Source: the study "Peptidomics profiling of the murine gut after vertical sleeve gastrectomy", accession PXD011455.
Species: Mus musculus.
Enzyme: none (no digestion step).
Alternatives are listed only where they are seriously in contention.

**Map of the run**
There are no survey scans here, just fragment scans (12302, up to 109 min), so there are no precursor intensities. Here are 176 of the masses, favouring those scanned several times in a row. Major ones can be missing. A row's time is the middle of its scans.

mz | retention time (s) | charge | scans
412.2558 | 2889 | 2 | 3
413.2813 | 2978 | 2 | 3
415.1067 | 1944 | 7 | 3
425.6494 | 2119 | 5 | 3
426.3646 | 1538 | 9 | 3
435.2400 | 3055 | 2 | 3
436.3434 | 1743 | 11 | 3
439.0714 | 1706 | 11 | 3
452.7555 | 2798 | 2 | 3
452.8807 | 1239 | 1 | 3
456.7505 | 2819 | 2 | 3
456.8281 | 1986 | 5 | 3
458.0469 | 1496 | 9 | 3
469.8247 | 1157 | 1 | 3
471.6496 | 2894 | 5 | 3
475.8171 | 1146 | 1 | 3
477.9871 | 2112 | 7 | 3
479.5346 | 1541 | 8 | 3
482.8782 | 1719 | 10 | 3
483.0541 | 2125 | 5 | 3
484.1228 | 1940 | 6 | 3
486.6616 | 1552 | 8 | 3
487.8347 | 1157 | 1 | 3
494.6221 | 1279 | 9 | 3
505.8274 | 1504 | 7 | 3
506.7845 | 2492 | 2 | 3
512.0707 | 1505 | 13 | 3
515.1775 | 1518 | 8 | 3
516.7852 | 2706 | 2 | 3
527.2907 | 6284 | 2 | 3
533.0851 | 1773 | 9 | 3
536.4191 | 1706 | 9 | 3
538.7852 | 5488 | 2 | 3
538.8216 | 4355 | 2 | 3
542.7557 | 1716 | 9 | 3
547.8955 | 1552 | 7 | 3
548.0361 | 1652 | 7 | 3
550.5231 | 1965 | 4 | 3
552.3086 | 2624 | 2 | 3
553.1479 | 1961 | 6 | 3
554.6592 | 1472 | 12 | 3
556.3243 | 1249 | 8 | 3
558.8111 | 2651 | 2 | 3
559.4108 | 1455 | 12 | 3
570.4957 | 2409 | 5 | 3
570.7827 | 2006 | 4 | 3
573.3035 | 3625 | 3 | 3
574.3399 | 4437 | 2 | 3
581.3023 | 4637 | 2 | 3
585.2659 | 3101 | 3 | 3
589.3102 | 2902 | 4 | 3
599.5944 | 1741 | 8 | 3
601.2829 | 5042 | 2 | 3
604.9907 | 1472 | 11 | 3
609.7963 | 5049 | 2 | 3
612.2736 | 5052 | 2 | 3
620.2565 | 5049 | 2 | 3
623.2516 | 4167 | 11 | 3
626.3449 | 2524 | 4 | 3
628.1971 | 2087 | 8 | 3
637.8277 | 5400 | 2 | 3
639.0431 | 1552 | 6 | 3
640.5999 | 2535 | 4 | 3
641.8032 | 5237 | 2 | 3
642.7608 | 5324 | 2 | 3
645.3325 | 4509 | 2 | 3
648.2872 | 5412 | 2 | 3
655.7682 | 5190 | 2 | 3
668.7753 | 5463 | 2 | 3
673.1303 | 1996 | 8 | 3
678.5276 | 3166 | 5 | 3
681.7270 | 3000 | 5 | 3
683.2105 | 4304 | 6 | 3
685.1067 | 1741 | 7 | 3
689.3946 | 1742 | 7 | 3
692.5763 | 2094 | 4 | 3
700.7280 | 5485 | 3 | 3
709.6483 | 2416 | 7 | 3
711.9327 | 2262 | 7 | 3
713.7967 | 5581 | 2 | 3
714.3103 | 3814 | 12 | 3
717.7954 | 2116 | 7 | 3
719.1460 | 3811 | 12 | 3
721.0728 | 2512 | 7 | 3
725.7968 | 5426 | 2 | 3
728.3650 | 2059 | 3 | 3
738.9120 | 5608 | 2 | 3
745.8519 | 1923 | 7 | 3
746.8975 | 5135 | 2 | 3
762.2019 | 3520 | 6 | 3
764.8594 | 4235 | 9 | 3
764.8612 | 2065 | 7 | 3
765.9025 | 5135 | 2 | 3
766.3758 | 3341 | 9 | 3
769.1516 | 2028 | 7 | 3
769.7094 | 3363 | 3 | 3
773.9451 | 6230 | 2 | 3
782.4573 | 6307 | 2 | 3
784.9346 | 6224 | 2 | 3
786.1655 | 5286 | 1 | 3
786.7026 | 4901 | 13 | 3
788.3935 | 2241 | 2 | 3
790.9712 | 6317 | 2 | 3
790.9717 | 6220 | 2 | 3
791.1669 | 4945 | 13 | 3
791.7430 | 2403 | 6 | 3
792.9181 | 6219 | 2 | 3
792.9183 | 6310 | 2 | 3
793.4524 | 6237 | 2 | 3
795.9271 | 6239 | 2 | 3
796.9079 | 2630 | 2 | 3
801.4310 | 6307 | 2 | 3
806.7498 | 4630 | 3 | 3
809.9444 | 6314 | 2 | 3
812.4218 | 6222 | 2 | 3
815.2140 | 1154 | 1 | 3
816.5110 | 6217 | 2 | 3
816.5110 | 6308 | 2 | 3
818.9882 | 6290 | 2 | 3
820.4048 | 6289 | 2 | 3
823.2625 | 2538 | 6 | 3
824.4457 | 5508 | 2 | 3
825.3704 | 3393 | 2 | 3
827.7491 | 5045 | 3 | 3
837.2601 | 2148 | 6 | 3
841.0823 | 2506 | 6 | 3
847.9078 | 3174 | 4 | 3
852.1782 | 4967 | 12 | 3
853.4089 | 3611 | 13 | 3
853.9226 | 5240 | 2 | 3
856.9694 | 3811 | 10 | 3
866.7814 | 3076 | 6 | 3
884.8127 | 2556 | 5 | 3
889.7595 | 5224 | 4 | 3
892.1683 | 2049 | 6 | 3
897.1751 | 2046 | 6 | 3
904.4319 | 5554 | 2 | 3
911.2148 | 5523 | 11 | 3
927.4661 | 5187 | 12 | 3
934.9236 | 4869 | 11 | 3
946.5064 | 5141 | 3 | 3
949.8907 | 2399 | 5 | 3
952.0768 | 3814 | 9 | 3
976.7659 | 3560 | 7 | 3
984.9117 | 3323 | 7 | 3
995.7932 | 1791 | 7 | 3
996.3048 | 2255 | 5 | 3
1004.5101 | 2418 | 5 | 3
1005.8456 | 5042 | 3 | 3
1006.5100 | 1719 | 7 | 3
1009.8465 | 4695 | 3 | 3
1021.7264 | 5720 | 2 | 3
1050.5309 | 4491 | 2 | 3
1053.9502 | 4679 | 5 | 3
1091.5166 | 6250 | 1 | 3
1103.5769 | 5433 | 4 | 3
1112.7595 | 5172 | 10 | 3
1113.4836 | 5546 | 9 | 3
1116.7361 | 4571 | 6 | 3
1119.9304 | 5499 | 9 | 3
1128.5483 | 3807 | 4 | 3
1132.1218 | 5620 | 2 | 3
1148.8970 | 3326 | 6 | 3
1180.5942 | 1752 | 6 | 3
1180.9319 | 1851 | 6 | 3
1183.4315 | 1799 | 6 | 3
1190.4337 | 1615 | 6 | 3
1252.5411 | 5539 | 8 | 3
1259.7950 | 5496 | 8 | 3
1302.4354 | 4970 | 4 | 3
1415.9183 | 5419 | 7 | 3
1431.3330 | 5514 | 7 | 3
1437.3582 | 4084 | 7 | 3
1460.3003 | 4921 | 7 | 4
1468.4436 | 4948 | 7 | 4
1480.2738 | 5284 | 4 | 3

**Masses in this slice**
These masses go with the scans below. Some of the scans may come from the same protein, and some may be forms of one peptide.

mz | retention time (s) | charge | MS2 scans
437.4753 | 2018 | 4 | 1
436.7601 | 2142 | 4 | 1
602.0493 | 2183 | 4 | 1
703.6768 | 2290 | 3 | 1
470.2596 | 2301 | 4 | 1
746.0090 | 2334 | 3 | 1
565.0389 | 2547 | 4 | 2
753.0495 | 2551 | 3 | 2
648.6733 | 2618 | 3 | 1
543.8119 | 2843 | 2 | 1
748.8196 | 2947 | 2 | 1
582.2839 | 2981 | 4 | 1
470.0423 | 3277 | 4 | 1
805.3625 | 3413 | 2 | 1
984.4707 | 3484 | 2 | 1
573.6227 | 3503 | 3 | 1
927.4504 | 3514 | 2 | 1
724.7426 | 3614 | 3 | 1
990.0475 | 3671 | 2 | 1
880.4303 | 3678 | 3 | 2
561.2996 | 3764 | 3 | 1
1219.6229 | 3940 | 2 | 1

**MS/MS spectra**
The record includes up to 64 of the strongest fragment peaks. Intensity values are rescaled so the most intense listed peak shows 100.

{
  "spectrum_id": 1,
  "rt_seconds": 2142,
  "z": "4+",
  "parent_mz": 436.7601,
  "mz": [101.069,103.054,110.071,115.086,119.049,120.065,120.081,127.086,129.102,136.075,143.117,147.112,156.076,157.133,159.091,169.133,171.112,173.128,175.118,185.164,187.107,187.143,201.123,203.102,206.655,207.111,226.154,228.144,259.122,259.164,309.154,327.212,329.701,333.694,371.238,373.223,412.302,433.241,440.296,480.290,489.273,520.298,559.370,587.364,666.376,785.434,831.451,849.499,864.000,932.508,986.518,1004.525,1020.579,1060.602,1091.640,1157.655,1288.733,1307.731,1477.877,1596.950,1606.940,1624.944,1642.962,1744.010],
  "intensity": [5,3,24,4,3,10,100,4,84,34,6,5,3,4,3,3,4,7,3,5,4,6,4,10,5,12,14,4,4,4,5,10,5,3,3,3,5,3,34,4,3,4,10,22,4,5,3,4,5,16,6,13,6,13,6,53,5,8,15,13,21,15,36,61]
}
Ion assignments:
ion	m/z
y1	120.065
y6	785.434
y7	932.508
y8	1060.602
y9	1157.655
b2	228.144
b3	327.212
b4	440.296
b5	587.364
b8(2+)	480.290
b12	1477.877
b13	1624.944
b13-18	1606.940
a4	412.302
a5	559.370
a13	1596.950
prec	1744.010
int. PK	226.154
int. FPK	373.223
int. PKFHR	666.376
imm H	110.071
imm F	120.081
Shortlist:
* ARVLFPKFHRPKFT (confidence 99%)

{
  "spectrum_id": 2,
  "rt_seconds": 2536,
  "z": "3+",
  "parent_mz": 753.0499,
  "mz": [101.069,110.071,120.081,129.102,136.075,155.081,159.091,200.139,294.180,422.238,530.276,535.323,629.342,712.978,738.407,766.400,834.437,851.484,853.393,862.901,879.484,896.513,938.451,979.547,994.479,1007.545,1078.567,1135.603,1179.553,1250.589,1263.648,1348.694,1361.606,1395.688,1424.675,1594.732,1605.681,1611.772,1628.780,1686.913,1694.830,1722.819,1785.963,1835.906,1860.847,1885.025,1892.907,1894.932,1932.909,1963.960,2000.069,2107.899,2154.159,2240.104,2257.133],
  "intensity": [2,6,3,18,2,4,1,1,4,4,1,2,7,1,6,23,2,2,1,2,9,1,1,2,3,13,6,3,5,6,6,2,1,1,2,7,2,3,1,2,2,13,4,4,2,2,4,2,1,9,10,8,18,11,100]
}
Ion assignments:
ion	m/z
y2	294.180
y4	422.238
y5	535.323
y8	834.437
y9	994.479
y11	1179.553
y12	1250.589
y15	1628.780
b4	530.276
b5	629.342
b6	766.400
b7	879.484
b8	1007.545
b9	1078.567
b10	1135.603
b11	1263.648
b14	1594.732
b15	1722.819
b16	1835.906
b17	1892.907
b18	1963.960
y13-17	1361.606
y15-17	1611.772
b15-17(2+)	853.393
b17-17(2+)	938.451
a6	738.407
a7	851.484
a8	979.547
prec	2257.133
int. AK	200.139
imm Q	101.069
imm H	110.071
imm F	120.081
Shortlist:
* MREIVHIQAGQC[+57.0215]GNQIGAKF (confidence 50%)
* MREIVHLQAGQC[+57.0215]GNQIGAKF (confidence 50%)

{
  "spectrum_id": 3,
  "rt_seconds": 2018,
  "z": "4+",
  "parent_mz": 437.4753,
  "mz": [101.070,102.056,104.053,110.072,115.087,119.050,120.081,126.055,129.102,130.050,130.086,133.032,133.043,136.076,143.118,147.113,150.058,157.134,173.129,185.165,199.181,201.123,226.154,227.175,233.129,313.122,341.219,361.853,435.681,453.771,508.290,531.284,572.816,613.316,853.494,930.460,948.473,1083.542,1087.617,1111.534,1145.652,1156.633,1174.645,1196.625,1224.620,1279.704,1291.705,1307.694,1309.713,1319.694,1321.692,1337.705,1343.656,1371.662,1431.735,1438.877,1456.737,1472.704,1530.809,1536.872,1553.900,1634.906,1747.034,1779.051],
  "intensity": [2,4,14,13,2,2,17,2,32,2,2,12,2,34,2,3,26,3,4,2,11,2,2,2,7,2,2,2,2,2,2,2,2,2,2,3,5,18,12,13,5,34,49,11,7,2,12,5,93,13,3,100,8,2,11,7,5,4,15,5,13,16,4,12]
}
Ion assignments:
ion	m/z
y1	150.058
y2	313.122
b2	227.175
b4	341.219
b8	853.494
b10	1087.617
b11	1174.645
b12	1337.705
b11-18	1156.633
b12-18	1319.694
a2	199.181
a12	1309.713
imm E	102.056
imm M	104.053
imm H	110.072
imm Y	136.076
Shortlist:
* IIGGREARPHSYPYM (confidence 99%)

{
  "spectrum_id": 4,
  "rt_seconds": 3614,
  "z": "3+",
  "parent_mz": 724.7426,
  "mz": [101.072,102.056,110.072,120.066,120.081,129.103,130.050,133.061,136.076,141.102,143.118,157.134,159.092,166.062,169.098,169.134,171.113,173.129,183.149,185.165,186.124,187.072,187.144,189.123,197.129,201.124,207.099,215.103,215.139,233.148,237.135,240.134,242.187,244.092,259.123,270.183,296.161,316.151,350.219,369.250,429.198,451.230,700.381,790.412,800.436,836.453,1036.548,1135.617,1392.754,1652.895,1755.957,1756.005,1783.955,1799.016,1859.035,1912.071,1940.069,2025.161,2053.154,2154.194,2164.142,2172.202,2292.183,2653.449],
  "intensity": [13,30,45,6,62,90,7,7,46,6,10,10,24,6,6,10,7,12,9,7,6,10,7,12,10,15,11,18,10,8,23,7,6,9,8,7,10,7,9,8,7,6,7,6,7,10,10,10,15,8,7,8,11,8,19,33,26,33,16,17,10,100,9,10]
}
Ion assignments:
ion	m/z
y1	120.066
y2	233.148
y18	1859.035
b2	215.103
b4	429.198
b15(2+)	800.436
b17	1783.955
b19	1940.069
b20	2053.154
y1-18	102.056
y2-18	215.139
b3-18	296.161
b16-18	1652.895
a19	1912.071
a20	2025.161
prec	2172.202
Shortlist:
* [+42.0106]-ATVDLEKLRMSGAGKAIGVLT (confidence 90%)

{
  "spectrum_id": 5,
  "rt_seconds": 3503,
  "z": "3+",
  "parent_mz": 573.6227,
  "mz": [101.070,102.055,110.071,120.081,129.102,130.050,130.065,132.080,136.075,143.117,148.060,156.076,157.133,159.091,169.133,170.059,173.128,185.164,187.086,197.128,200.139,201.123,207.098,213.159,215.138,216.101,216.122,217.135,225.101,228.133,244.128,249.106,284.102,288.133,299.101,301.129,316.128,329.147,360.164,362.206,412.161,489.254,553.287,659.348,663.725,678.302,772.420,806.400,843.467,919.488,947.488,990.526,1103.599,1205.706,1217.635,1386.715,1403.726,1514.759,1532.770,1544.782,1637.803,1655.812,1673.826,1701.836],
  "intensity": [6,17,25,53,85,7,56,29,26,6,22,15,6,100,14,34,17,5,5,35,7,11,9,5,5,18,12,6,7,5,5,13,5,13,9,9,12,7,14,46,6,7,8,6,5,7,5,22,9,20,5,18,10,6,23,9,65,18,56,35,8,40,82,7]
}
Ion assignments:
ion	m/z
y1	148.060
y2	249.106
y5	678.302
y6	806.400
y7	919.488
y8	990.526
y9	1103.599
y10	1217.635
y11	1403.726
y12	1532.770
b2	316.128
y1-18	130.050
y11-17	1386.715
y12-18	1514.759
a2	288.133
imm E	102.055
imm W	159.091
Shortlist:
* WEWNLAIKKDWTE (confidence 99%)

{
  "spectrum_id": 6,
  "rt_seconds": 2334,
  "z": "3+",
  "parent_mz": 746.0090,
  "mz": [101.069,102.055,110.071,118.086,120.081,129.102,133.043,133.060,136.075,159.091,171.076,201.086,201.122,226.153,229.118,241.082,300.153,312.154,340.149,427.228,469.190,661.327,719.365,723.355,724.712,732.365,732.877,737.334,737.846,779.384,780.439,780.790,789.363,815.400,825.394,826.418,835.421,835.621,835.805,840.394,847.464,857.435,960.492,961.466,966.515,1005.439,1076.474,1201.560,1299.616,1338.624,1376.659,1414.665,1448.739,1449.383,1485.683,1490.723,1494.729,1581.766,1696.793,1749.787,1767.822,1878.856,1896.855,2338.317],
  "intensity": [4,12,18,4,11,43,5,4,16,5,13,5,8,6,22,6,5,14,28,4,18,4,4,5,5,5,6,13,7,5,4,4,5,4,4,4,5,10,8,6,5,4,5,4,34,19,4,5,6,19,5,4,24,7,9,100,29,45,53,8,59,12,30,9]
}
Ion assignments:
ion	m/z
y8	966.515
y11	1338.624
y12(2+)	719.365
y13	1494.729
y14	1581.766
y15	1696.793
y16	1767.822
y17	1896.855
b2	241.082
b3	340.149
b4	469.190
y1-18	102.055
y15-17(2+)	840.394
y16-18	1749.787
y17-18	1878.856
a3	312.154
int. EA	201.086
int. EV-28	201.122
int. EV	229.118
int. VEA	300.153
imm Q	101.069
imm H	110.071
imm Y	136.075
Shortlist:
* [-17.0265]-QEVEADSGVEQDPHAKHLYT (confidence 90%)

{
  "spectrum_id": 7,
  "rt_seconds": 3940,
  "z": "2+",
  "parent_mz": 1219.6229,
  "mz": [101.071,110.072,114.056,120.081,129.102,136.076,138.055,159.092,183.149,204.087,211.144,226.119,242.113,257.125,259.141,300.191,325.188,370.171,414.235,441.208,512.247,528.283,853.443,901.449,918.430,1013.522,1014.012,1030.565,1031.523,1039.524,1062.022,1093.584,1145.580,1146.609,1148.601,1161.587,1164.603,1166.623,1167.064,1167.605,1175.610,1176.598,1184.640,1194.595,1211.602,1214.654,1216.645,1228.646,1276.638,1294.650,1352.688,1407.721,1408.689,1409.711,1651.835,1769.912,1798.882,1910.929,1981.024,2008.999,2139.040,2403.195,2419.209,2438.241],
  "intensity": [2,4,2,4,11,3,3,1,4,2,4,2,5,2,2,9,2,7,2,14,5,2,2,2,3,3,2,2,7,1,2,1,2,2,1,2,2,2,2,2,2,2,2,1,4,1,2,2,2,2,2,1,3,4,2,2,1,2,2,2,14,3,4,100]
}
Ion assignments:
ion	m/z
y3	300.191
y4	414.235
y5	528.283
y9	1030.565
y10	1145.580
y12	1407.721
b1	114.056
b2	242.113
b3	370.171
b4	441.208
b5	512.247
b8	918.430
b9	1031.523
b10	1194.595
b12	1408.689
b18	2139.040
y17-17	1981.024
b11-17	1276.638
prec	2438.241
int. NPL	325.188
imm Q	101.071
imm F	120.081
imm Y	136.076
Shortlist:
* [+42.0106]-AQQAADKYLYVDKNFINNPLA (confidence 99%)

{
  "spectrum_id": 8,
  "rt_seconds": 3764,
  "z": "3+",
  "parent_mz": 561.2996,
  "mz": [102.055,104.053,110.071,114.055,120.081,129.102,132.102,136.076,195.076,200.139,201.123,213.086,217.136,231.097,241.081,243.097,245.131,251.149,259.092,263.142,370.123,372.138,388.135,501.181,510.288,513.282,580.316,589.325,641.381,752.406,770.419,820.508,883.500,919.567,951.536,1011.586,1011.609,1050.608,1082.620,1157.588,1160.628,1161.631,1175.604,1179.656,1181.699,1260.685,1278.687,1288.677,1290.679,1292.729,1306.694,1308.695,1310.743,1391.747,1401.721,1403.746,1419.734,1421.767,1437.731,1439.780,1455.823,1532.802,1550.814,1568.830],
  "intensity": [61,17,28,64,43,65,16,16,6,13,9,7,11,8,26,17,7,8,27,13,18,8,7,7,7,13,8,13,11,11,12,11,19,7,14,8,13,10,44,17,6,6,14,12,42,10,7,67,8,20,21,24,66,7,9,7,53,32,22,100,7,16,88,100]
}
Ion assignments:
ion	m/z
y1	132.102
y2	263.142
y4	513.282
y5	641.381
y6	770.419
y7	883.500
y8	1011.609
y9	1082.620
y10	1181.699
y11	1310.743
y12	1439.780
y13	1568.830
b1	114.055
b2	243.097
b3	372.138
b4	501.181
b12	1419.734
y2-18	245.131
y6-18	752.406
y11-18	1292.729
y12-18	1421.767
b12-18	1401.721
a12	1391.747
int. AK	200.139
int. EE-28	231.097
int. EE-18	241.081
int. HL	251.149
int. EE	259.092
int. EEE-18	370.123
int. EEE	388.135
imm E	102.055
imm M	104.053
imm H	110.071
Shortlist:
* [+42.0106]-AEEEVAKLEKHLML (confidence 99%)

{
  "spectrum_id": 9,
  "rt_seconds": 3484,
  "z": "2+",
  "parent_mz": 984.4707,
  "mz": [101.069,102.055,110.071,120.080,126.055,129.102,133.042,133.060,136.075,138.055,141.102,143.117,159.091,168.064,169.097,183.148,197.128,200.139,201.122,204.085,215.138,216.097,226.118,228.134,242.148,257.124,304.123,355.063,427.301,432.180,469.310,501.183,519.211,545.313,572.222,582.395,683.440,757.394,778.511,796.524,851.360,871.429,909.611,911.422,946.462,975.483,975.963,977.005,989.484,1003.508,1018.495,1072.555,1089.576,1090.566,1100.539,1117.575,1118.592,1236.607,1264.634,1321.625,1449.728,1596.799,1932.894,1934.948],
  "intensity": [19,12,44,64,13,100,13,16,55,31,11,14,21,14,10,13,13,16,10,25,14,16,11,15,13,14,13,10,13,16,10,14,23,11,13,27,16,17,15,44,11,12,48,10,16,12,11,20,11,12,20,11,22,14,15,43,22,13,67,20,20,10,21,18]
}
Ion assignments:
ion	m/z
y1	133.060
y3	304.123
y5	432.180
y6	519.211
y9	851.360
b2	242.148
b4	545.313
b6	757.394
b7	871.429
b8	1018.495
b9	1117.575
b10	1264.634
b12	1449.728
y17-18(2+)	911.422
b9-17	1100.539
a1	101.069
a9	1089.576
prec-17(2+)	975.963
int. SGA	216.097
imm F	120.080
Shortlist:
* QIFRPDNFVFGQSGAGNN (confidence 98%)

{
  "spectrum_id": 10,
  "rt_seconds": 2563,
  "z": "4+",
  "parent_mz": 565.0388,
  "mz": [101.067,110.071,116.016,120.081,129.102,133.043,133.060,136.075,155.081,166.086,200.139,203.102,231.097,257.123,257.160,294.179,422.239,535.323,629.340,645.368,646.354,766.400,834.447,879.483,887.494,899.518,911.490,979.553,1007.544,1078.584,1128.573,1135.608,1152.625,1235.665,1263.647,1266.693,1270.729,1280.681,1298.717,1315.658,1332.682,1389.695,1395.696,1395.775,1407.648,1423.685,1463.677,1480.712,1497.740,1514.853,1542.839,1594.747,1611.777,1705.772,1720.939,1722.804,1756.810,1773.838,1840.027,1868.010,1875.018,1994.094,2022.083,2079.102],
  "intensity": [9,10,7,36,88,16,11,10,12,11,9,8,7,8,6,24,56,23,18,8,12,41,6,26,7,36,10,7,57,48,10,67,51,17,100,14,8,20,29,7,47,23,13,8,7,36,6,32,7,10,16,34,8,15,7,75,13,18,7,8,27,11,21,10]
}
Ion assignments:
ion	m/z
y1	166.086
y2	294.179
y4	422.239
y5	535.323
y8	834.447
b5	629.340
b6	766.400
b7	879.483
b8	1007.544
b9	1078.584
b10	1135.608
b11	1263.647
b12	1423.685
b13	1480.712
b14	1594.747
b15	1722.804
y6-17	646.354
y15-17	1611.777
b4-17(2+)	257.123
b13-17	1463.677
b15-17	1705.772
a8	979.553
a11	1235.665
a12	1395.696
int. AK	200.139
int. GAK	257.160
imm H	110.071
imm F	120.081
imm C(cam)	133.043
Shortlist:
* MREIVHIQAGQC[+57.0215]GNQIGAKF (confidence 50%)
* MREIVHLQAGQC[+57.0215]GNQIGAKF (confidence 50%)

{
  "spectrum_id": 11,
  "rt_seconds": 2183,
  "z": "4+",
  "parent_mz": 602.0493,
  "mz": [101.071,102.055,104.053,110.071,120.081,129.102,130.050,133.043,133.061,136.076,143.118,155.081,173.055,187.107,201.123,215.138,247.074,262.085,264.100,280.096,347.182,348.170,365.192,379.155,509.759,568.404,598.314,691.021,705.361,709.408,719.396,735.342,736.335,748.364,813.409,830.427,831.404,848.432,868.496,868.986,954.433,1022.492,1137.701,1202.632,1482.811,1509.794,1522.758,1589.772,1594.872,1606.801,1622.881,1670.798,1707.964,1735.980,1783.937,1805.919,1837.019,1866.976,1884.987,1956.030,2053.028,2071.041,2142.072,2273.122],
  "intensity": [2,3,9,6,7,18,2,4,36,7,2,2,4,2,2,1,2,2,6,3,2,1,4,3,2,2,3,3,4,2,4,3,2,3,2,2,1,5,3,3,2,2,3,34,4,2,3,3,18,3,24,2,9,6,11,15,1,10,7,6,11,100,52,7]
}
Ion assignments:
ion	m/z
y1	133.061
y2	264.100
b12	1482.811
b15	1783.937
b16	1884.987
b17	1956.030
b18	2071.041
b18(3+)	691.021
b19	2142.072
b20	2273.122
y2-17	247.074
b16-18	1866.976
b18-18	2053.028
imm Q	101.071
imm E	102.055
imm M	104.053
Shortlist:
* ASRRKLQRELEDATETADAMN (confidence 90%)

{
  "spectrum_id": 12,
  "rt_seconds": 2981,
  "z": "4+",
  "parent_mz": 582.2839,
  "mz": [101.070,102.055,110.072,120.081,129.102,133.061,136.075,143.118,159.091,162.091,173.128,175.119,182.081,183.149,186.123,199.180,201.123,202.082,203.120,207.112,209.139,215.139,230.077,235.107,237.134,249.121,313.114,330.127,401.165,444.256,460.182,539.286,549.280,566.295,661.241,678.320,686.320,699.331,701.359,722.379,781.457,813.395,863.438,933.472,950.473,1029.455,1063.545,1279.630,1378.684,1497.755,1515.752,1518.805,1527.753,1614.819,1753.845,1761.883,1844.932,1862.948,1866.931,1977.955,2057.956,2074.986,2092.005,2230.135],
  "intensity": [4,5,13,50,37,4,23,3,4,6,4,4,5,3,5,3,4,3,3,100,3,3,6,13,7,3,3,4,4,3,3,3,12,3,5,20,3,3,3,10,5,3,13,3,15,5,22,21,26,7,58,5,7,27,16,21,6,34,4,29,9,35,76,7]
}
Ion assignments:
ion	m/z
y1	175.119
y4	549.280
y5	678.320
y7	863.438
y8	950.473
y9	1063.545
y11	1279.630
y12	1378.684
y13	1515.752
y14	1614.819
y15	1761.883
y16	1862.948
y17	1977.955
y18	2092.005
b2	235.107
y13-18	1497.755
y16-18	1844.932
y18-17	2074.986
a2	207.112
int. VT-28	173.128
int. GK	186.123
int. VT	201.123
int. ND-28	202.082
int. VH-28	209.139
int. TI	215.139
int. ND	230.077
int. VH	237.134
int. TF	249.121
imm E	102.055
imm H	110.072
imm F	120.081
Shortlist:
* SFNDTFVHVTDLSGKETIC[+57.0215]R (confidence 99%)

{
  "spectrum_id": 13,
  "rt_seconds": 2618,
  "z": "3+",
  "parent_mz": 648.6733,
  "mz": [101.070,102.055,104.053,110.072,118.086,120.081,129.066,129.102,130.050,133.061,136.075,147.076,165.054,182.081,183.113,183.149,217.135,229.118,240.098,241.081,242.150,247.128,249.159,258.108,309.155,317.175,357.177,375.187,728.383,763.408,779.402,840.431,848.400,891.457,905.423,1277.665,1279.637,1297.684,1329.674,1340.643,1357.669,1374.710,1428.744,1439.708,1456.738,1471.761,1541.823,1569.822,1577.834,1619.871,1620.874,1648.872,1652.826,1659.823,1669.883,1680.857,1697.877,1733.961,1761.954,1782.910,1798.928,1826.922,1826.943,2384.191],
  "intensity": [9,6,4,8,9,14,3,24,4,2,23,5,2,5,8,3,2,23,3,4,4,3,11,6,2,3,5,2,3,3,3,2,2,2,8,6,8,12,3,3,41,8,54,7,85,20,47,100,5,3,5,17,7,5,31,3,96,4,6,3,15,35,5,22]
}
Ion assignments:
ion	m/z
y1	118.086
y2	247.128
y3	375.187
b2	129.066
b13	1357.669
b14	1456.738
b15	1569.822
b16	1697.877
b17	1826.922
y2-18	229.118
y3-18	357.177
y16-17	1798.928
b13-17	1340.643
b14-17	1439.708
b16-17	1680.857
b16-18(2+)	840.431
a2	101.070
a13	1329.674
a14	1428.744
a15	1541.823
a16	1669.883
int. QE-18	240.098
int. LQ	242.150
int. QE	258.108
imm E	102.055
Shortlist:
* AGWGRVSQSRGTNVLQEV (confidence 90%)

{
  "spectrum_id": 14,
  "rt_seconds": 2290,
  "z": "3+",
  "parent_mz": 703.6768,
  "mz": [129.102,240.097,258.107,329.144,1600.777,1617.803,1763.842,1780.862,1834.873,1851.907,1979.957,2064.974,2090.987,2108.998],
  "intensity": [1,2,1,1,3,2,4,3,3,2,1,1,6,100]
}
Ion assignments:
ion	m/z
y14	1617.803
y15	1780.862
y16	1851.907
y17	1979.957
b2	258.107
b3	329.144
y14-17	1600.777
y15-17	1763.842
y16-17	1834.873
b2-18	240.097
prec	2108.998
Shortlist:
* [+42.0106]-SQAYSSSQRVSSYRRTFG (confidence 60%)

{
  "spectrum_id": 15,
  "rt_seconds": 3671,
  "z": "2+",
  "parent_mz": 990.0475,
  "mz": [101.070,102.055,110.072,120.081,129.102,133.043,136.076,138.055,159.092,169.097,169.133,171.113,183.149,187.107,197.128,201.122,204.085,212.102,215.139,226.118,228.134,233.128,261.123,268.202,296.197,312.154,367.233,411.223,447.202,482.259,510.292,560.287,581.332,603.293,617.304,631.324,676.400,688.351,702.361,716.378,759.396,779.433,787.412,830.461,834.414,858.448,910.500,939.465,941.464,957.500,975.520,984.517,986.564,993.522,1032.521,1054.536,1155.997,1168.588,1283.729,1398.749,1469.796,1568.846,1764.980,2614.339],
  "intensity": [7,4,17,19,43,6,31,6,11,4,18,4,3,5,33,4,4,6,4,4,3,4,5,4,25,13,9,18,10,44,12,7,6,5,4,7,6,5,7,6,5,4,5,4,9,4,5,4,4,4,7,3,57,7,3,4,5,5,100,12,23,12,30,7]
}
Ion assignments:
ion	m/z
y6	676.400
y9	986.564
y12	1283.729
y13	1398.749
y14	1469.796
y15	1568.846
y17	1764.980
b3	312.154
b4	411.223
b5	510.292
b6	581.332
b10	993.522
y2-18	201.122
b10-18	975.520
a2	187.107
int. VP-28	169.133
int. VA	171.113
int. VP	197.128
int. PN	212.102
int. VPV	296.197
int. PVVA	367.233
int. PVVAD	482.259
Shortlist:
* DVPVVADPTVPNVTVTRLS (confidence 90%)

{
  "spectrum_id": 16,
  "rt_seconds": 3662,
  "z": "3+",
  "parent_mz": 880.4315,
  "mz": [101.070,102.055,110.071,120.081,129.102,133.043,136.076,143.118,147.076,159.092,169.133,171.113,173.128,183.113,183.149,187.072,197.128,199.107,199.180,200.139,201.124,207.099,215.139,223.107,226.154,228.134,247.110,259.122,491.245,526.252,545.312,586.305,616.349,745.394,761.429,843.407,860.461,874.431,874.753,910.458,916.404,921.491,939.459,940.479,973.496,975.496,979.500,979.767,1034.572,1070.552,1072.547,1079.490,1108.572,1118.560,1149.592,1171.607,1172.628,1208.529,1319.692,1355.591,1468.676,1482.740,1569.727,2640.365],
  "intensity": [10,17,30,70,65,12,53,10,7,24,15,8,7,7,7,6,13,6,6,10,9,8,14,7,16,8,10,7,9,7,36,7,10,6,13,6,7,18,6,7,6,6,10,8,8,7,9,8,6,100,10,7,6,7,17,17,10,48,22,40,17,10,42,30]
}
Ion assignments:
ion	m/z
y5	545.312
y6	616.349
y7	745.394
y8	874.431
y9	973.496
y10	1070.552
y11	1171.607
y11(2+)	586.305
b8	916.404
b9	1079.490
b10	1208.529
b11	1355.591
b12	1468.676
b13	1569.727
a2	223.107
prec-17(3+)	874.753
int. PV-28	169.133
int. TP-28	171.113
int. PV	197.128
int. TP	199.107
int. LT	215.139
int. PK	226.154
int. PVEEA	526.252
imm E	102.055
imm F	120.081
imm Y	136.076
Shortlist:
* SYGPRPEEYEFLTPVEEAPKGML (confidence 99%)

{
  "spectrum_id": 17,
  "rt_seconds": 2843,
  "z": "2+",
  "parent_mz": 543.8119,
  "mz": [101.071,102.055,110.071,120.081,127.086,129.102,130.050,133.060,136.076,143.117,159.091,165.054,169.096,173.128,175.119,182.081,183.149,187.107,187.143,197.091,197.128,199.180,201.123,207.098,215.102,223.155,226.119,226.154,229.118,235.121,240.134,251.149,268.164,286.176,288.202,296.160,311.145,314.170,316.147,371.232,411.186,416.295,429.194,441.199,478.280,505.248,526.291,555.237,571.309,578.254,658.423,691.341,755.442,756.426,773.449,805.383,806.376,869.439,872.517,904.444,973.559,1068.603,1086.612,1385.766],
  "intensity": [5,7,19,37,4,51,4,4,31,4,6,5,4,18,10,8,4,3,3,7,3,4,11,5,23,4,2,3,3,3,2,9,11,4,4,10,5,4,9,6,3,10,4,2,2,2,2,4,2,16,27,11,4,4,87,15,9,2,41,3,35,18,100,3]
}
Against scan 4, the neutral mass is about 1085.60 Da lighter. Recurring here: that scan's b2 and b4. Shifted by that mass: scan 4's y18 to 773.449 (y6 here).
Ion assignments:
ion	m/z
y1	175.119
y2	288.202
y3	416.295
y5	658.423
y6	773.449
y7	872.517
y8	973.559
b2	215.102
b3	314.170
b4	429.194
y6-18	755.442
y6-17	756.426
y8-18(2+)	478.280
b2-18	197.091
b3-18	296.160
b4-18	411.186
a2	187.107
a3	286.176
prec	1086.612
int. TVD	316.147
imm E	102.055
Shortlist:
* [+42.0106]-ATVDLEKLR (confidence 99%)

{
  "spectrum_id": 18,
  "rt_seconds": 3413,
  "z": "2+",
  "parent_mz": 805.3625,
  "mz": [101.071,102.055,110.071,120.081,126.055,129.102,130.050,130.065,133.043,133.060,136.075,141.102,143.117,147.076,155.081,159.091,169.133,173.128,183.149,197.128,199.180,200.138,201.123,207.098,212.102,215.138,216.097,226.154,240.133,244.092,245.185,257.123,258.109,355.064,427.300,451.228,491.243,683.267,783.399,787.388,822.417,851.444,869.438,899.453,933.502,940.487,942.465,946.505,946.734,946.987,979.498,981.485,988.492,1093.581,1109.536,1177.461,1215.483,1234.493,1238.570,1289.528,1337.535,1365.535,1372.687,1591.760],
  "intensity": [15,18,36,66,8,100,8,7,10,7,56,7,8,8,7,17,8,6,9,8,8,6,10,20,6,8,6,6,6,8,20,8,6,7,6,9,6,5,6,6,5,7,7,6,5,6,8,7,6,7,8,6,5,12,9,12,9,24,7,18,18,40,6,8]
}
Ion assignments:
ion	m/z
y2	245.185
y7	851.444
y9	1109.536
y10	1238.570
b3	244.092
b10	1177.461
b11	1234.493
b12	1365.535
b12(2+)	683.267
a3	216.097
a12	1337.535
imm Q	101.071
imm E	102.055
imm F	120.081
Shortlist:
* GGEQEEERFDGMLL (confidence 99%)

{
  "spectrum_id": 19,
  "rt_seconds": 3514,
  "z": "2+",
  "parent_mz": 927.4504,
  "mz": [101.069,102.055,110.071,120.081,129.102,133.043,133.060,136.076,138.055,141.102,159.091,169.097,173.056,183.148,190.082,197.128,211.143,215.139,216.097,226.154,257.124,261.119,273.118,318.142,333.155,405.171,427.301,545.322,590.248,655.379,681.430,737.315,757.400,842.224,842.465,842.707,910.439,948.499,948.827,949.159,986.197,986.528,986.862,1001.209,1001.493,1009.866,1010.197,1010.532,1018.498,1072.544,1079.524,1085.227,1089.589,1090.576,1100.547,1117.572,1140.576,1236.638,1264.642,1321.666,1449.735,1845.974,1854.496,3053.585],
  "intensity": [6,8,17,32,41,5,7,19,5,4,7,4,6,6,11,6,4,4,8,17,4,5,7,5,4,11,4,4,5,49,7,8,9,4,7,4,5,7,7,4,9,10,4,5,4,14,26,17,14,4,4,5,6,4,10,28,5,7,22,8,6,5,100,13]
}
Relative to scan 9, the neutral mass is about 114.04 Da lighter. Shared peaks include scan 9's b4, b6, b8, b9, b10, b12 and y1. Shifted by that mass: that scan's y3 to 190.082 (y2 here), y5 to 318.142 (y4 here), y6 to 405.171 (y5 here), y9 to 737.315 (y8 here).
Ion assignments:
ion	m/z
y1	133.060
y2	190.082
y3	261.119
y4	318.142
y5	405.171
y7	590.248
y8	737.315
b4	545.322
b6	757.400
b8	1018.498
b9	1117.572
b10	1264.642
b11	1321.666
b12	1449.735
y2-17	173.056
b8-17	1001.493
b9-17	1100.547
a1	101.069
int. SGA	216.097
int. GQS	273.118
int. FGQ	333.155
imm F	120.081
Shortlist:
* QIFRPDNFVFGQSGAGN (confidence 99%)

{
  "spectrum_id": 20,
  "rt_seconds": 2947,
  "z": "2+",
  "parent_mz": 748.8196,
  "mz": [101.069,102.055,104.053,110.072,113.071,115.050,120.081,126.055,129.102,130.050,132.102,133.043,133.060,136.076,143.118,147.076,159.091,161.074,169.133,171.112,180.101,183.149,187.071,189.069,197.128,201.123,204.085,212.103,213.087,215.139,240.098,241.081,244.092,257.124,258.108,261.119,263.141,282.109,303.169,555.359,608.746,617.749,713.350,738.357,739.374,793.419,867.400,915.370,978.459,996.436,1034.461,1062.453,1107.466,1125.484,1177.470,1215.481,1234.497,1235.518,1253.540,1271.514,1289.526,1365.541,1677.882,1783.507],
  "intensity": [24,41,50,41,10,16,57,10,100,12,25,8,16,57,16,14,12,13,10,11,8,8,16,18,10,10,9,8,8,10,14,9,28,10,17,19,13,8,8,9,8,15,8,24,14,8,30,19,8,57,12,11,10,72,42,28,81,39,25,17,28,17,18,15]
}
Relative to scan 18, the neutral mass is about 113.09 Da lighter. Recurring here: that scan's b3, b10, b11 and b12. Shifted by that mass: scan 18's y2 to 132.102 (y1 here), y7 to 738.357 (y6 here), y9 to 996.436 (y8 here), y10 to 1125.484 (y9 here).
Ion assignments:
ion	m/z
y1	132.102
y2	263.141
y6	738.357
y7	867.400
y8	996.436
y9	1125.484
y10	1253.540
b2	115.050
b3	244.092
b8	915.370
b9	1062.453
b10	1177.470
b11	1234.497
b11(2+)	617.749
b12	1365.541
y9-18	1107.466
y10-18	1235.518
b11-18(2+)	608.746
int. GM-28	161.074
int. GE	187.071
int. GM	189.069
int. EQ-18	240.098
int. EQ	258.108
imm Q	101.069
imm E	102.055
imm M	104.053
imm F	120.081
Shortlist:
* GGEQEEERFDGML (confidence 99%)

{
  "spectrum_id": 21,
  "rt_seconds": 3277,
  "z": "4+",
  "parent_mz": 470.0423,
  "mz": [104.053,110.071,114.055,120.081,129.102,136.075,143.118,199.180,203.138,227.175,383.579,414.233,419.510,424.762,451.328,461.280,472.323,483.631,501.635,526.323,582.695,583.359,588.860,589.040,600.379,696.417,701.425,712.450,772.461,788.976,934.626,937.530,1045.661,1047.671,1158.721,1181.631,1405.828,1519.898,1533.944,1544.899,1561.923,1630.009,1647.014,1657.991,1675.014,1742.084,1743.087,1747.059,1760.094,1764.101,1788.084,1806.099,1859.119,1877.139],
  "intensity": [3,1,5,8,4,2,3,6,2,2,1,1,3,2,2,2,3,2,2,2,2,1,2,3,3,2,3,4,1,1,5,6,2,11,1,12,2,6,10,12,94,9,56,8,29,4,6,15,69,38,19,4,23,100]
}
Ion assignments:
ion	m/z
y2	203.138
y4	472.323
y5	600.379
y6	701.425
y15	1764.101
b1	114.055
b9	1047.671
b10(2+)	588.860
b12	1405.828
b13	1561.923
b14	1675.014
b15	1788.084
y5-17	583.359
y13-17(2+)	788.976
y15-17	1747.059
b10-18	1158.721
b13-17	1544.899
b13-18(2+)	772.461
b14-17	1657.991
a14	1647.014
a15	1760.094
prec	1877.139
int. II-28	199.180
int. II	227.175
Shortlist:
* [+42.0106]-AGLPRRIIKETQRLLA (confidence 99%)

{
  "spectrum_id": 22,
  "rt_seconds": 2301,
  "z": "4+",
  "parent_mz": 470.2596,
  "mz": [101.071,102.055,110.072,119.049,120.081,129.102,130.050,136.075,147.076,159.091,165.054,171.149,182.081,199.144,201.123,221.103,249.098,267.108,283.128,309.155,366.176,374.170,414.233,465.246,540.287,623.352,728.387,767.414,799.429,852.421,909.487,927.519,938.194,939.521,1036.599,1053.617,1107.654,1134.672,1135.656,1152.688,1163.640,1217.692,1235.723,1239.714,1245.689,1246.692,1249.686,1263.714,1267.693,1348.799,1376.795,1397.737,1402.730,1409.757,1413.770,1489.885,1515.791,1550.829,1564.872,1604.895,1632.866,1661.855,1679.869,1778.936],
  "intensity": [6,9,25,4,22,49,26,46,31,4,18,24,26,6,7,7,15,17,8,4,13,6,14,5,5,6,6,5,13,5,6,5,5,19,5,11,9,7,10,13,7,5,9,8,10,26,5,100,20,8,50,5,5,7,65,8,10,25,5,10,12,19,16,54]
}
Ion assignments:
ion	m/z
y1	147.076
y4	414.233
y7	728.387
y8	799.429
y9	927.519
y13	1413.770
y14	1550.829
y15	1679.869
y16	1778.936
b2	199.144
b4	465.246
y1-17	130.050
y15-18	1661.855
a2	171.149
int. VEH	366.176
int. PEF	374.170
imm Q	101.071
imm E	102.055
imm H	110.072
imm F	120.081
Shortlist:
* VVEHPEFLKAGKEPGLQ (confidence 99%)

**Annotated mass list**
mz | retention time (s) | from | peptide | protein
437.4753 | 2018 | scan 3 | IIGGREARPHSYPYM | Ctsg
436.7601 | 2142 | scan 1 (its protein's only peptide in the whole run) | ARVLFPKFHRPKFT | Ahnak2 (rests on one peptide)
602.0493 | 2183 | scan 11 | ASRRKLQRELEDATETADAMN | Myh9
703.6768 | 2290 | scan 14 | [+42.0106]-SQAYSSSQRVSSYRRTFG (uncertain) | Des, if the peptide is right
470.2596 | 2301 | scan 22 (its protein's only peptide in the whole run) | VVEHPEFLKAGKEPGLQ | Gsn (rests on one peptide)
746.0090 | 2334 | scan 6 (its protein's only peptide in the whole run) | [-17.0265]-QEVEADSGVEQDPHAKHLYT | Txndc5 (rests on one peptide)
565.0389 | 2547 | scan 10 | MREIVHIQAGQC[+57.0215]GNQIGAKF (I or L uncertain) | Tubb4b (or a close relative)
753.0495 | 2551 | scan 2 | MREIVHIQAGQC[+57.0215]GNQIGAKF (I or L uncertain) | Tubb4b (or a close relative)
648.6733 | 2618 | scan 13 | AGWGRVSQSRGTNVLQEV | Ctsg
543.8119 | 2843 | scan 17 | [+42.0106]-ATVDLEKLR | Pfkl
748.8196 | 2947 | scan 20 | GGEQEEERFDGML | Nudc
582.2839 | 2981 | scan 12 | SFNDTFVHVTDLSGKETIC[+57.0215]R | Rps14
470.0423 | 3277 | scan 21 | [+42.0106]-AGLPRRIIKETQRLLA | Ube2n
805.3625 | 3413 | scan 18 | GGEQEEERFDGMLL | Nudc
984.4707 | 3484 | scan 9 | QIFRPDNFVFGQSGAGNN | Tubb4b (or a close relative)
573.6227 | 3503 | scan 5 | WEWNLAIKKDWTE | Arhgdib
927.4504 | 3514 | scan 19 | QIFRPDNFVFGQSGAGN | Tubb4b (or a close relative)
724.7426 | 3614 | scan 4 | [+42.0106]-ATVDLEKLRMSGAGKAIGVLT | Pfkl
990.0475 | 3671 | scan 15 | DVPVVADPTVPNVTVTRLS | Arhgdib
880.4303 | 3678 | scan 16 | SYGPRPEEYEFLTPVEEAPKGML | Arhgdib
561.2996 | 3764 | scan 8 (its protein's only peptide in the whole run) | [+42.0106]-AEEEVAKLEKHLML | Ankfy1 (rests on one peptide)
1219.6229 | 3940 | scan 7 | [+42.0106]-AQQAADKYLYVDKNFINNPLA | Myh9

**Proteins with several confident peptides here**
- Scans 2, 9, 10 and 19: 3 peptides of Tubulin beta-4B chain (Tubb4b, P68372). These scans cover residues 1-20 and 83-100 of its 445 residues. Each could also come from a close relative.
- Scans 3 and 13: 2 peptides of Cathepsin G (Ctsg, P28293). These scans cover residues 21-35 and 145-162 of its 261 residues.
- Scans 4 and 17: 2 peptides of ATP-dependent 6-phosphofructokinase, liver type (Pfkl, P12382). These scans cover residues 2-22 of its 780 residues.
- Scans 5, 15 and 16: 3 peptides of Rho GDP-dissociation inhibitor 2 (Arhgdib, Q61599). These scans cover residues 54-72, 144-166 and 188-200 of its 200 residues.
- Scans 7 and 11: 2 peptides of Myosin-9 (Myh9, Q8VDD5). These scans cover residues 2-22 and 1891-1911 of its 1960 residues.
- Scans 18 and 20: 2 peptides of Nuclear migration protein nudC (Nudc, O35685). These scans cover residues 2-15 of its 332 residues.